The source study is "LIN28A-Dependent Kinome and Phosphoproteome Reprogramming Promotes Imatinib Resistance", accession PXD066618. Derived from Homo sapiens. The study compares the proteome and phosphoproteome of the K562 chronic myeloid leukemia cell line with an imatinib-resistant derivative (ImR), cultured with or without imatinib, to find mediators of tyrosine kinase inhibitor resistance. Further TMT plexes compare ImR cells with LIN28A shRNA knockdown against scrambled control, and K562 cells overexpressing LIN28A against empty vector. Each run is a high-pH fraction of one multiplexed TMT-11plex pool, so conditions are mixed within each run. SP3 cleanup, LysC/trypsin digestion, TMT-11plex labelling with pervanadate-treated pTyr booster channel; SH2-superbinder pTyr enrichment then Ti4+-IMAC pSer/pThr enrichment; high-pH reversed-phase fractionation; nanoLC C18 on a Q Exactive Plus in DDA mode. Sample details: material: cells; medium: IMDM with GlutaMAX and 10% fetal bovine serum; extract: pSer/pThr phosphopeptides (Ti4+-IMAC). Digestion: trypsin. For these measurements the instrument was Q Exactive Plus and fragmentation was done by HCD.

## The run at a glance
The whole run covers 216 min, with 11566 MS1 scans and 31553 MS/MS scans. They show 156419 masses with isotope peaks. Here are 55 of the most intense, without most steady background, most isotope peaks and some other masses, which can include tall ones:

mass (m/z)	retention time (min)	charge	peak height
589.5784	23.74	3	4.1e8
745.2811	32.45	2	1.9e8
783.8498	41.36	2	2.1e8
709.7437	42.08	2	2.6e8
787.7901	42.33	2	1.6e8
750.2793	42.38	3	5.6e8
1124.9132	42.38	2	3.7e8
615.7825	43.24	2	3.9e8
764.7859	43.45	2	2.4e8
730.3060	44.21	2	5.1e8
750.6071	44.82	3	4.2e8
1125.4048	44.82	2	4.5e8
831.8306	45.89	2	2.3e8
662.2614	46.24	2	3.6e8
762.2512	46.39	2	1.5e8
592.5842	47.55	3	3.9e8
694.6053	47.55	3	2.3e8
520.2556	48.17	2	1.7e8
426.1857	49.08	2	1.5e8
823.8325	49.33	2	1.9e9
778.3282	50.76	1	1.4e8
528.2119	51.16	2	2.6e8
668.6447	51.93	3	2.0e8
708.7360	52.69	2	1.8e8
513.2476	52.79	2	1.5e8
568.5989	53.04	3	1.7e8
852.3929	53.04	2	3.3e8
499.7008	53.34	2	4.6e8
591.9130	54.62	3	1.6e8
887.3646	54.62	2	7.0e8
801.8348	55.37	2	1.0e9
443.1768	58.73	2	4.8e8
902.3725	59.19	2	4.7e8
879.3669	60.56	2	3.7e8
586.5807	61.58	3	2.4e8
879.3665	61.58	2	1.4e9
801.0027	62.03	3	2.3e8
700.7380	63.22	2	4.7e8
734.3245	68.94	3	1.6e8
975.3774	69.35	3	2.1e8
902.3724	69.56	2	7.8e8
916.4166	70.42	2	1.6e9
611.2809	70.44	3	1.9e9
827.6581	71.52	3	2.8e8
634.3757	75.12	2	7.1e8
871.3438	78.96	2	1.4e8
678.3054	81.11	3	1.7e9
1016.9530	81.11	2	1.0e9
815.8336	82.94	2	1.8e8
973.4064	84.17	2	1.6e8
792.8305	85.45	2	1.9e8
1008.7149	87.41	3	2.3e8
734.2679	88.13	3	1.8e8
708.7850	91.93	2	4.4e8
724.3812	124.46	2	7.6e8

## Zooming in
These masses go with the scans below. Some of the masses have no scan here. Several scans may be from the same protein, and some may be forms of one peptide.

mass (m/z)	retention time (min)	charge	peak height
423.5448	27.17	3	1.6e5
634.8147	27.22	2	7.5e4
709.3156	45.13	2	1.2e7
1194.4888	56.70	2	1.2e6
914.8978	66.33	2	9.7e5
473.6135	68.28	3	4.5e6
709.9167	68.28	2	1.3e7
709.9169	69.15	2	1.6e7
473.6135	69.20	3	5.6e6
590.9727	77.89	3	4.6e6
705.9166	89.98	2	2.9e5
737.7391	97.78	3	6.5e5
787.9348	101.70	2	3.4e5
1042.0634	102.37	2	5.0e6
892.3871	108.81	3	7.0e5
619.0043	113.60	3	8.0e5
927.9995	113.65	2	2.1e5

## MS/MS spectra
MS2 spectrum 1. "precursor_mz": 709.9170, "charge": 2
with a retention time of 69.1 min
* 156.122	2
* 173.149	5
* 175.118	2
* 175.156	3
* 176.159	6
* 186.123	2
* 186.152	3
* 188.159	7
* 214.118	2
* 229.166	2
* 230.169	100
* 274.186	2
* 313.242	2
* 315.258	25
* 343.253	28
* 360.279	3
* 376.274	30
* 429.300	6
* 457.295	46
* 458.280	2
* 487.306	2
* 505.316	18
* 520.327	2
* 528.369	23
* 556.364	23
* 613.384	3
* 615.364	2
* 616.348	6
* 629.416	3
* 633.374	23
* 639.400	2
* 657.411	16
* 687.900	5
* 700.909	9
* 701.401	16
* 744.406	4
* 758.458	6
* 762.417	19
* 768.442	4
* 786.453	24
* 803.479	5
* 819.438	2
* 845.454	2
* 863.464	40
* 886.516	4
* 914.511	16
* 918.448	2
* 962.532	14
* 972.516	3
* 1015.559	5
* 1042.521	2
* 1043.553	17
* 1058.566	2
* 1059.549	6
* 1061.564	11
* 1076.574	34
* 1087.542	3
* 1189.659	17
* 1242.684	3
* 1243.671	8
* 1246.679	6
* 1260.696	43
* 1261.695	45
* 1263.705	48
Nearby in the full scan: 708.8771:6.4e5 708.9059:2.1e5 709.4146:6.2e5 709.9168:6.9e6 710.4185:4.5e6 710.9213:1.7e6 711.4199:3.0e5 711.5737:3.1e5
ID: [TMT6plex]-LNVTEQEK[TMT6plex] [secure]
Protein: Alpha-enolase (ENO1, P06733)
Fragment annotation:
186.123: internal NV-CO
214.118: internal NV
230.169: cleaved tag
315.258: a1
343.253: b1
376.274: y1
429.300: a2
457.295: b2
487.306: y2-H2O
505.316: y2
528.369: a3
556.364: b3
615.364: y3-H2O
616.348: y3-NH3
629.416: a4
633.374: y3
639.400: b4-H2O
657.411: b4
700.909: p-H2O(2+)
701.401: p-NH3(2+)
744.406: y4-H2O
758.458: a5
762.417: y4
768.442: b5-H2O
786.453: b5
845.454: y5-H2O
863.464: y5
886.516: a6
914.511: b6
962.532: y6
1015.559: a7
1043.553: b7
1058.566: y7-H2O
1059.549: y7-NH3
1076.574: y7

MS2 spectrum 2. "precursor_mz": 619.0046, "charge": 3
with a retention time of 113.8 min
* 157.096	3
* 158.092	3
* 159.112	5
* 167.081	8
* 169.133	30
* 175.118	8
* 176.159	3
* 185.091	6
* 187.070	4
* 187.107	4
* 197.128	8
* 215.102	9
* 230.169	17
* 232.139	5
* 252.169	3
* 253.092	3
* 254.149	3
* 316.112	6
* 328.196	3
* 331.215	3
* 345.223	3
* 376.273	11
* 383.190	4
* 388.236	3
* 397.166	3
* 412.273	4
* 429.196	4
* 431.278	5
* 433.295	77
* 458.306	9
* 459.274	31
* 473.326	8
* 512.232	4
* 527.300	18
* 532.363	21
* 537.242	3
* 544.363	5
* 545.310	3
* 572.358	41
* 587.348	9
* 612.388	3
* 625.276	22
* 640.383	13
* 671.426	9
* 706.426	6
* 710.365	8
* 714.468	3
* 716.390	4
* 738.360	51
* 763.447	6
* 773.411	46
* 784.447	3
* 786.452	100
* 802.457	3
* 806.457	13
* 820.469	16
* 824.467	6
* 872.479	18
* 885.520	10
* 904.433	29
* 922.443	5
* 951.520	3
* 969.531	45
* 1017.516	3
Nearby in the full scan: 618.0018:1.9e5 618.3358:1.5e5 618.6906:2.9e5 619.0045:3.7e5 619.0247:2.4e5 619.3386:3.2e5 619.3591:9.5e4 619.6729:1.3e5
ID: [TMT6plex]-S[Phospho]LDLPSIGGSSVGK[TMT6plex] [secure]
Protein: Synergin gamma (SYNRG, Q9UMZ2)
Fragment annotation:
230.169: cleaved tag
376.273: y1
397.166: b1
412.273: b2-H3PO4
433.295: y2
527.300: b3-H3PO4
532.363: y3
625.276: b3
640.383: b4-H3PO4
706.426: y5
710.365: a4
738.360: b4
763.447: y6
802.457: y7-H2O
820.469: y7
824.467: b6-H3PO4
904.433: b6-H2O
922.443: b6
1017.516: b7-H2O
Further peaks fit a co-eluting peptide: [TMT6plex]-TGAIVDVPVGEELLGR (3+, m/z 618.69): y1 175.118, y2 232.139, y3 345.223, b2 388.236, y4 458.306, b3 459.274, b4 572.358, y5 587.348, b5 671.426, y6 716.390, y7 773.411, b6 786.452, y8 872.479, b7 885.520, y9 969.531

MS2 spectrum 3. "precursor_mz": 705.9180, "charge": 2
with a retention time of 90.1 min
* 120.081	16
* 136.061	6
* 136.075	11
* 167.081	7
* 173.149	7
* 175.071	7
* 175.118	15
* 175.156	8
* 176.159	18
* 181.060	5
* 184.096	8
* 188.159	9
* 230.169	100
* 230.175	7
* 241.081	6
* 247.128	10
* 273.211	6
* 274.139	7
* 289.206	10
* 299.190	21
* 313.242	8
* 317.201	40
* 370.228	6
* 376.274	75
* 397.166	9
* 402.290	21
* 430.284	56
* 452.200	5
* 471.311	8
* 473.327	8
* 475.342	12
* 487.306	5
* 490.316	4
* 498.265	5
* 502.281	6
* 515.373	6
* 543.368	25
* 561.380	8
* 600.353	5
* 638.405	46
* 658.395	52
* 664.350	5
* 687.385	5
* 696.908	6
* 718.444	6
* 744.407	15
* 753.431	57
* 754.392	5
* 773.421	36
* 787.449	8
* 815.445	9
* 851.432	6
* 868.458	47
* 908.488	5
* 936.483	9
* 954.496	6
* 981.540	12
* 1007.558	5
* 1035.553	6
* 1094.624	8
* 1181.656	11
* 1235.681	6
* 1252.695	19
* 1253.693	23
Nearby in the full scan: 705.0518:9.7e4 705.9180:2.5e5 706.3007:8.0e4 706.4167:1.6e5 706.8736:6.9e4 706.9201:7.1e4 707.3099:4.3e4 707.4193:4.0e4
ID: unassigned

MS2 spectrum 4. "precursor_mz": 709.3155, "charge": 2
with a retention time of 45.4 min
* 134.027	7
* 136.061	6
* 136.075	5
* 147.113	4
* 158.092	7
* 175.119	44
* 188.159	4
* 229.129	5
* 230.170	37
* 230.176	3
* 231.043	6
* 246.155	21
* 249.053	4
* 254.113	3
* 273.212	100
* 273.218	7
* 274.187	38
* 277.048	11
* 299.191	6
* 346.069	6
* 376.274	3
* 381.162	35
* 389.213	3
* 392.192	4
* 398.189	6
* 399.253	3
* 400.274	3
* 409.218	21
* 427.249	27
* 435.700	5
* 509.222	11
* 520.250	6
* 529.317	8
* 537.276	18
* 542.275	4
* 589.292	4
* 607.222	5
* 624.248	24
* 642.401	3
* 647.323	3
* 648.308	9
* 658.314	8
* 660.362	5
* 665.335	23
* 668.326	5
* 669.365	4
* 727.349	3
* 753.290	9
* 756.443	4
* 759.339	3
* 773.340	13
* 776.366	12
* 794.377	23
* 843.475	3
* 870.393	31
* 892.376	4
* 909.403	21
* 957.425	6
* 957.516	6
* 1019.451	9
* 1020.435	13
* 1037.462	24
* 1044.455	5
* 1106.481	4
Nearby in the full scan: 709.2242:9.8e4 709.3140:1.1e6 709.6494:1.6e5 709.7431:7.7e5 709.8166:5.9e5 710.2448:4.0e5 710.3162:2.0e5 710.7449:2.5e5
ID: [TMT6plex]-C[Trioxidation]QDEQQYAR [probable]
Protein: Fermitin family homolog 3 (FERMT3, Q86UX7)
Fragment annotation:
136.075: immonium Y
158.092: y1-NH3
175.119: y1
229.129: y2-NH3
230.170: cleaved tag
246.155: y2
381.162: b1
392.192: y3-NH3
409.218: y3
509.222: b2
520.250: y4-NH3
537.276: y4
607.222: b3-NH3
624.248: b3
648.308: y5-NH3
665.335: y5
753.290: b4
776.366: y6-H2O
794.377: y6
892.376: y7-NH3
909.403: y7
1019.451: y8-H2O
1020.435: y8-NH3
1037.462: y8

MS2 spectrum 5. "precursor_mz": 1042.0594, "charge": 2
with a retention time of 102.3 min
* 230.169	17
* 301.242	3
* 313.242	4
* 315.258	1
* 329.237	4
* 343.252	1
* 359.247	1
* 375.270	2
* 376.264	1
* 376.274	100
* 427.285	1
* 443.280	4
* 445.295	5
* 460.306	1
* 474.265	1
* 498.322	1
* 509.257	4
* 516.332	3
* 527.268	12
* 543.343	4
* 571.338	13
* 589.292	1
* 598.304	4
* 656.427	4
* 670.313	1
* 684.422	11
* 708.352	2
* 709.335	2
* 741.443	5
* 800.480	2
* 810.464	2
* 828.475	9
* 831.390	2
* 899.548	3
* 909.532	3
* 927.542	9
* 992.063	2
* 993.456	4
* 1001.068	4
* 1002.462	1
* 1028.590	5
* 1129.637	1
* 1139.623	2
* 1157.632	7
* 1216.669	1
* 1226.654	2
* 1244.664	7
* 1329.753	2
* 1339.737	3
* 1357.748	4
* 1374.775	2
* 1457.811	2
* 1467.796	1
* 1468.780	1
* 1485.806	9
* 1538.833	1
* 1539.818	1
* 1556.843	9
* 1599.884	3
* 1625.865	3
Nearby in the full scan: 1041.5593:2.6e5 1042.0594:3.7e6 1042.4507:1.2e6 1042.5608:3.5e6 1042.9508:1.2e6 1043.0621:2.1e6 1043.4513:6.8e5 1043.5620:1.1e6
ID: [TMT6plex]-VNQIGSVTESLQAC[Trioxidation]K[TMT6plex] [uncertain]; alternatively [TMT6plex]-VNQIGSVTESIQAC[Trioxidation]K[TMT6plex] [uncertain]
I/L variants: identical fragment masses.
Protein: Alpha-enolase (ENO1, P06733) (or a close relative)
Fragment annotation (best match):
230.169: cleaved tag
301.242: a1
329.237: b1
359.247: y1-NH3
376.274: y1
443.280: b2
509.257: y2-H2O
527.268: y2
543.343: a3
571.338: b3
598.304: y3
656.427: a4
684.422: b4
708.352: y4-H2O
709.335: y4-NH3
741.443: b5
800.480: a6
810.464: b6-H2O
828.475: b6
899.548: a7
909.532: b7-H2O
927.542: b7
1028.590: b8
1129.637: a9
1139.623: b9-H2O
1157.632: b9
1216.669: a10
1226.654: b10-H2O
1244.664: b10
1329.753: a11
1339.737: b11-H2O
1357.748: b11
1457.811: a12
1467.796: b12-H2O
1468.780: b12-NH3
1485.806: b12
1538.833: b13-H2O
1539.818: b13-NH3
1556.843: b13

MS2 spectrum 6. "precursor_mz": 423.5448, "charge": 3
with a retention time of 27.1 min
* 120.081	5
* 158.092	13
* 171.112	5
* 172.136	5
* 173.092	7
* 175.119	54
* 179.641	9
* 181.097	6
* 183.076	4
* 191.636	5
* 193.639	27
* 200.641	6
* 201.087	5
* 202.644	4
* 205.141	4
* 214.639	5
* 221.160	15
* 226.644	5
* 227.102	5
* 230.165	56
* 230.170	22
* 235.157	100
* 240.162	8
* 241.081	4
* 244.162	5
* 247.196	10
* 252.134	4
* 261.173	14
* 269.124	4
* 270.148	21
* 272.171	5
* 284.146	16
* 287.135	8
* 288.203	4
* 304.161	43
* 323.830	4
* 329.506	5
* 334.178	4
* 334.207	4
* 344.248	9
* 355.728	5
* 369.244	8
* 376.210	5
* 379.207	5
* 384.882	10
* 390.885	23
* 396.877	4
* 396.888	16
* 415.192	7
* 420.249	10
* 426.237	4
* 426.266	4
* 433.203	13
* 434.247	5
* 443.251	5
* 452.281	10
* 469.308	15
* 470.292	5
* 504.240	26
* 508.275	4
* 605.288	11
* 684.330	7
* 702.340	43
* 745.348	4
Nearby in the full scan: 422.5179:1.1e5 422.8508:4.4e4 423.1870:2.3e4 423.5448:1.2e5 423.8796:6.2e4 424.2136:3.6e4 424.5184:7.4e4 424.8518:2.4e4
ID: [TMT6plex]-RT[Phospho]PTAEER [secure]
Protein: Alpha-ketoglutarate-dependent dioxygenase FTO (FTO, Q9C0B1)
Fragment annotation:
158.092: y1-NH3
173.092: internal TA
175.119: y1
183.076: internal AE-H2O
193.639: b1(2+)
201.087: internal AE
230.170: cleaved tag
235.157: b2-H3PO4(2+)
284.146: b2(2+)
287.135: y2-NH3
304.161: y2
334.207: b4-H3PO4(2+)
390.885: p-H3PO4(3+)
415.192: y3-H2O
433.203: y3
434.247: b6-H3PO4(2+)
469.308: b2-H3PO4
504.240: y4
605.288: y5
684.330: y6-H2O
702.340: y6

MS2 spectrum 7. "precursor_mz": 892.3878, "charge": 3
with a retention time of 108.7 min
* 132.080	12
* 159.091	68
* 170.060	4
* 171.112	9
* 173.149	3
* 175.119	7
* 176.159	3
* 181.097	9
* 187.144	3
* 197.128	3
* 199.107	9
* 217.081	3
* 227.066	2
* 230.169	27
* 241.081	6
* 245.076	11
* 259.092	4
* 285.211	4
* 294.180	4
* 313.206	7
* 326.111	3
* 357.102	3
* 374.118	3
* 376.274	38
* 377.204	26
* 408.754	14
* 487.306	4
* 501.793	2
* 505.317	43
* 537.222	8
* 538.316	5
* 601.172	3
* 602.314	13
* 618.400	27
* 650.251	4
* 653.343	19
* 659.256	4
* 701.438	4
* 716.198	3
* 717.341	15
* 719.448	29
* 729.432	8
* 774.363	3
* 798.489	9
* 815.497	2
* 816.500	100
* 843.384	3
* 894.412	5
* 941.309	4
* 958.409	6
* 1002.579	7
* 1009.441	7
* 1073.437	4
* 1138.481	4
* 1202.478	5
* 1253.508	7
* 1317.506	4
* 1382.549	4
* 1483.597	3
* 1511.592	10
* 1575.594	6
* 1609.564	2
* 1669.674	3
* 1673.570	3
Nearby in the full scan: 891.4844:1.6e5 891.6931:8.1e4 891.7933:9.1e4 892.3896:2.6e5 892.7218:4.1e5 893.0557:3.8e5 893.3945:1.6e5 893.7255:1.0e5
ID: [TMT6plex]-M[Oxidation]PQDGS[Phospho]DDEDEEWPTLEK[TMT6plex] [secure]
Protein: Bystin (BYSL, Q13895)
Fragment annotation:
159.091: immonium W
171.112: internal PT-CO
181.097: internal PT-H2O
199.107: internal PT
217.081: internal DE-CO
227.066: internal DE-H2O
230.169: cleaved tag
241.081: internal EE-H2O
245.076: internal DE
259.092: internal EE
374.118: internal EDE
376.274: y1
377.204: b1
408.754: y5(2+)
487.306: y2-H2O
501.793: y6(2+)
505.317: y2
538.316: b3-CH4SO
602.314: b3
618.400: y3
653.343: b4-CH4SO
701.438: y4-H2O
717.341: b4
719.448: y4
774.363: b5
798.489: y5-H2O
816.500: y5
843.384: b6-H3PO4
958.409: b7-H3PO4
1002.579: y6
1073.437: b8-H3PO4
1202.478: b9-H3PO4
1317.506: b10-H3PO4
1575.594: b12-H3PO4
1609.564: b12-CH4SO
1673.570: b12

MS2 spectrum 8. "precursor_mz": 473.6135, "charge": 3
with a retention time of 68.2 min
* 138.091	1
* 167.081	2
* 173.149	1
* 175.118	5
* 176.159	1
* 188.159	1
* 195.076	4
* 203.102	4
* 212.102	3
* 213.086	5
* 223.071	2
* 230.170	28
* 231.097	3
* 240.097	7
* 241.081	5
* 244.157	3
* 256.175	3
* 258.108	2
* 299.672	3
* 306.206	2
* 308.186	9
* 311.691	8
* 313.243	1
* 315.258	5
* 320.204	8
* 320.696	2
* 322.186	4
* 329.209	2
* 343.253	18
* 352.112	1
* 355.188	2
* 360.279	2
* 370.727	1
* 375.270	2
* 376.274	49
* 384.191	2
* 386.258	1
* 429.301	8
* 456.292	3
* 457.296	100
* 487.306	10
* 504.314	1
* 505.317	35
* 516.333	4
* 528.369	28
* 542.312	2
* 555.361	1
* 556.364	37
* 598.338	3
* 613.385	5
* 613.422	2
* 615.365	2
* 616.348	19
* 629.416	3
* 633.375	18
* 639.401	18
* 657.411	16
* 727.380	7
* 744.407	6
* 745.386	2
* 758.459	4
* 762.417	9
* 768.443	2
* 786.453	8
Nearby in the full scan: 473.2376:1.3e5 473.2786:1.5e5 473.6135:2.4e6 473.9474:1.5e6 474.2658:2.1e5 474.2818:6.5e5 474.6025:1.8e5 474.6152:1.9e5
Same neutral mass as scan 1, at another charge. The peaks in common include that scan's b2, b3, b4, b5, y1, y2, y3 and y4.
ID: [TMT6plex]-LNVTEQEK[TMT6plex] [secure]
Protein: Alpha-enolase (ENO1, P06733)
Fragment annotation:
203.102: internal TE-CO
213.086: internal TE-H2O
230.170: cleaved tag
231.097: internal TE
240.097: internal EQ-H2O
244.157: y2-H2O(2+)
258.108: internal EQ
308.186: y3-H2O(2+)
315.258: a1
343.253: b1
376.274: y1
429.301: a2
457.296: b2
487.306: y2-H2O
505.317: y2
528.369: a3
556.364: b3
615.365: y3-H2O
616.348: y3-NH3
629.416: a4
633.375: y3
639.401: b4-H2O
657.411: b4
744.407: y4-H2O
745.386: y4-NH3
758.459: a5
762.417: y4
768.443: b5-H2O
786.453: b5

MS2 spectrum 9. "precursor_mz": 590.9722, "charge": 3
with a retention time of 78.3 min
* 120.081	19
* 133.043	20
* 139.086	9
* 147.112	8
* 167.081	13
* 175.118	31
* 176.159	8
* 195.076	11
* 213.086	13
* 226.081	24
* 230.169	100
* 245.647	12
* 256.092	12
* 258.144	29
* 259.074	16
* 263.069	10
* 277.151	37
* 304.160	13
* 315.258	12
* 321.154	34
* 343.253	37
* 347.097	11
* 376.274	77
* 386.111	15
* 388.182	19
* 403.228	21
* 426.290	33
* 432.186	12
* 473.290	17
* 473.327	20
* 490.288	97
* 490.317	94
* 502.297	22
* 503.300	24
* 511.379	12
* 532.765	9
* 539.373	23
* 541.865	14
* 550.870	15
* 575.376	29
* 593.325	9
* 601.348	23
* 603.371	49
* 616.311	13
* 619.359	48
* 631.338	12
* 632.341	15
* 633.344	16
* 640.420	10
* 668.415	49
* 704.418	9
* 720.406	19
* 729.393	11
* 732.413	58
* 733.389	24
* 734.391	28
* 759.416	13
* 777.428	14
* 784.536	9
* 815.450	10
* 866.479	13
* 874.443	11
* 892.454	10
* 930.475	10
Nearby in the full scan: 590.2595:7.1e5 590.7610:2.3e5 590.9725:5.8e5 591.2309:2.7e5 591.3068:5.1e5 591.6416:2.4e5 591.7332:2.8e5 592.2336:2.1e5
ID: [TMT6plex]-LM[Oxidation]IEM[Oxidation]DGTENK[TMT6plex] [secure]
Protein: Alpha-enolase (ENO1, P06733)
Fragment annotation:
230.169: cleaved tag
263.069: internal M[Oxidation]D
315.258: a1
343.253: b1
376.274: y1
426.290: b2-CH4SO
473.290: y2-NH3
490.288: b2
490.317: y2
539.373: b3-CH4SO
575.376: a3
601.348: y3-H2O
603.371: b3
619.359: y3
668.415: b4-CH4SO
704.418: a4
720.406: y4
732.413: b4
759.416: y5-H2O
777.428: y5
815.450: b5-CH4SO
874.443: y6-H2O
892.454: y6
930.475: b6-CH4SO

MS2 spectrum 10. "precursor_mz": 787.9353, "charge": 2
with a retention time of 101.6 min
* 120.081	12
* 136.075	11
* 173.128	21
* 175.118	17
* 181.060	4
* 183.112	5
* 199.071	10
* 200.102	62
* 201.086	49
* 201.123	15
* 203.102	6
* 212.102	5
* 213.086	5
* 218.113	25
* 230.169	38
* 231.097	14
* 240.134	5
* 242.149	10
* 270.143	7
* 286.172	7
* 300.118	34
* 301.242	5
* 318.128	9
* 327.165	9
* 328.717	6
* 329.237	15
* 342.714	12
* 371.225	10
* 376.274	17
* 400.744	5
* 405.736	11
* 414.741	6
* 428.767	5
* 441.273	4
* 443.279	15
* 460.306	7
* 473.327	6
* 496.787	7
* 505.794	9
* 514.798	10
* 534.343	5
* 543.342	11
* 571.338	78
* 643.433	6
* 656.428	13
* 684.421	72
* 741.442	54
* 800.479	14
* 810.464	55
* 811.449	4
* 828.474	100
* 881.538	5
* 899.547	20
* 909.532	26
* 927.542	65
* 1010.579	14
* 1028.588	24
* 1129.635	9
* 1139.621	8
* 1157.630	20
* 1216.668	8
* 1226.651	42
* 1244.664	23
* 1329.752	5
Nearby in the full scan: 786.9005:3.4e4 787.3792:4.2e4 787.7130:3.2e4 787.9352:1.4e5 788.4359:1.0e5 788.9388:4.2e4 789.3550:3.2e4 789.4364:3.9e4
ID: [TMT6plex]-VNQIGSVTESLQA [uncertain]; alternatively [TMT6plex]-VNQIGSVTESIQA [uncertain]
I/L variants: identical fragment masses.
Protein: Alpha-enolase (ENO1, P06733) (or a close relative)
Fragment annotation (best match):
173.128: internal VT-CO
183.112: internal VT-H2O
200.102: y2-H2O
201.086: y2-NH3
201.123: internal VT
203.102: internal TE-CO
213.086: internal TE-H2O
218.113: y2
230.169: cleaved tag
231.097: internal TE
242.149: internal QI
300.118: internal TES-H2O
301.242: a1
318.128: internal TES
329.237: b1
443.279: b2
543.342: a3
571.338: b3
656.428: a4
684.421: b4
741.442: b5
800.479: a6
810.464: b6-H2O
811.449: b6-NH3
828.474: b6
899.547: a7
909.532: b7-H2O
927.542: b7
1010.579: b8-H2O
1028.588: b8
1129.635: a9
1139.621: b9-H2O
1157.630: b9
1216.668: a10
1226.651: b10-H2O
1244.664: b10

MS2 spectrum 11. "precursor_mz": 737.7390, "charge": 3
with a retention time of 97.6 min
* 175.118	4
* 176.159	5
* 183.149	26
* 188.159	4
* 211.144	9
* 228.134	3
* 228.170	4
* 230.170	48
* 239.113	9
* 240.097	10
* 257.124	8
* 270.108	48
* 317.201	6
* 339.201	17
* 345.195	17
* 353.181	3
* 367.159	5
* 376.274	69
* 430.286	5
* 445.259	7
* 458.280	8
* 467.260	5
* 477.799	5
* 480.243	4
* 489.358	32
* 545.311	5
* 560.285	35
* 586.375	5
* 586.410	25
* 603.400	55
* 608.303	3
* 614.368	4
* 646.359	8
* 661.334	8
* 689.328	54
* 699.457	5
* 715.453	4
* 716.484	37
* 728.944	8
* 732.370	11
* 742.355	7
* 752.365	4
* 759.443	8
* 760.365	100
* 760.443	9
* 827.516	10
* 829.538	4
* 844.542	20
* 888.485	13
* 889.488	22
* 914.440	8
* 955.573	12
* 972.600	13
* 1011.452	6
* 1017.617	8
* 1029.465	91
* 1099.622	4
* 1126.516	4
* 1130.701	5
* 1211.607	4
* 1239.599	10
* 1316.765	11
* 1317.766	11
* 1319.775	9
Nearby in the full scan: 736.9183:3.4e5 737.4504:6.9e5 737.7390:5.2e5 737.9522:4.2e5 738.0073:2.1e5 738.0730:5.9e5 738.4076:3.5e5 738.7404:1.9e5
ID: [TMT6plex]-SQDEAPGDPIQQLNLK[TMT6plex] [secure]
Protein: Fermitin family homolog 3 (FERMT3, Q86UX7)
Fragment annotation:
183.149: internal PI-CO
211.144: internal PI
228.134: internal LN
230.170: cleaved tag
257.124: internal QQ
270.108: internal PGD
317.201: b1
339.201: internal PIQ
367.159: internal PGDP
376.274: y1
445.259: b2
467.260: internal PIQQ
480.243: internal PGDPI
489.358: y2
560.285: b3
586.375: y3-NH3
603.400: y3
608.303: internal PGDPIQ
661.334: a4
689.328: b4
699.457: y4-NH3
716.484: y4
732.370: a5
742.355: b5-H2O
760.365: b5
827.516: y5-NH3
844.542: y5
914.440: b7
955.573: y6-NH3
972.600: y6
1011.452: b8-H2O
1029.465: b8
1126.516: b9
1211.607: a10
1239.599: b10

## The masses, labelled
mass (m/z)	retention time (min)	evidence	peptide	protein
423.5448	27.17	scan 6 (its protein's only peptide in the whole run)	[TMT6plex]-RT[Phospho]PTAEER	FTO (rests on one peptide)
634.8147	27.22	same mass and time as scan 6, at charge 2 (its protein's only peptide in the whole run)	[TMT6plex]-RT[Phospho]PTAEER	FTO (rests on one peptide)
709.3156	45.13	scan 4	[TMT6plex]-C[Trioxidation]QDEQQYAR	FERMT3
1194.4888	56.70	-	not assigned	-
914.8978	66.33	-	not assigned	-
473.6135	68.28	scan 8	[TMT6plex]-LNVTEQEK[TMT6plex]	ENO1
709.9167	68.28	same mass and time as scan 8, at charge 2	[TMT6plex]-LNVTEQEK[TMT6plex]	ENO1
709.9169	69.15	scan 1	[TMT6plex]-LNVTEQEK[TMT6plex]	ENO1
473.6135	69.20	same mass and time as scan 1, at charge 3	[TMT6plex]-LNVTEQEK[TMT6plex]	ENO1
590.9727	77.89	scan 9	[TMT6plex]-LM[Oxidation]IEM[Oxidation]DGTENK[TMT6plex]	ENO1
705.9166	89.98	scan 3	not assigned	-
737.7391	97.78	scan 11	[TMT6plex]-SQDEAPGDPIQQLNLK[TMT6plex]	FERMT3
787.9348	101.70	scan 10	[TMT6plex]-VNQIGSVTESLQA (I or L uncertain)	ENO1 (or a close relative)
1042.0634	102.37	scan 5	[TMT6plex]-VNQIGSVTESLQAC[Trioxidation]K[TMT6plex] (I or L uncertain)	ENO1 (or a close relative)
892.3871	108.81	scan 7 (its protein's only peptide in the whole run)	[TMT6plex]-M[Oxidation]PQDGS[Phospho]DDEDEEWPTLEK[TMT6plex]	BYSL (rests on one peptide)
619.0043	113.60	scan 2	[TMT6plex]-S[Phospho]LDLPSIGGSSVGK[TMT6plex]	SYNRG
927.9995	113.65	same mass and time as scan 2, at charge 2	[TMT6plex]-S[Phospho]LDLPSIGGSSVGK[TMT6plex]	SYNRG

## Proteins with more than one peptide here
- Scans 1, 5, 8, 9 and 10: 4 peptides of Alpha-enolase (ENO1, P06733). These scans cover residues 82-89, 93-103 and 344-358 of its 434 residues. 2 of the peptides could also come from a close relative.
- Scans 4 and 11: 2 peptides of Fermitin family homolog 3 (FERMT3, Q86UX7). These scans cover residues 390-405 and 439-447 of its 667 residues.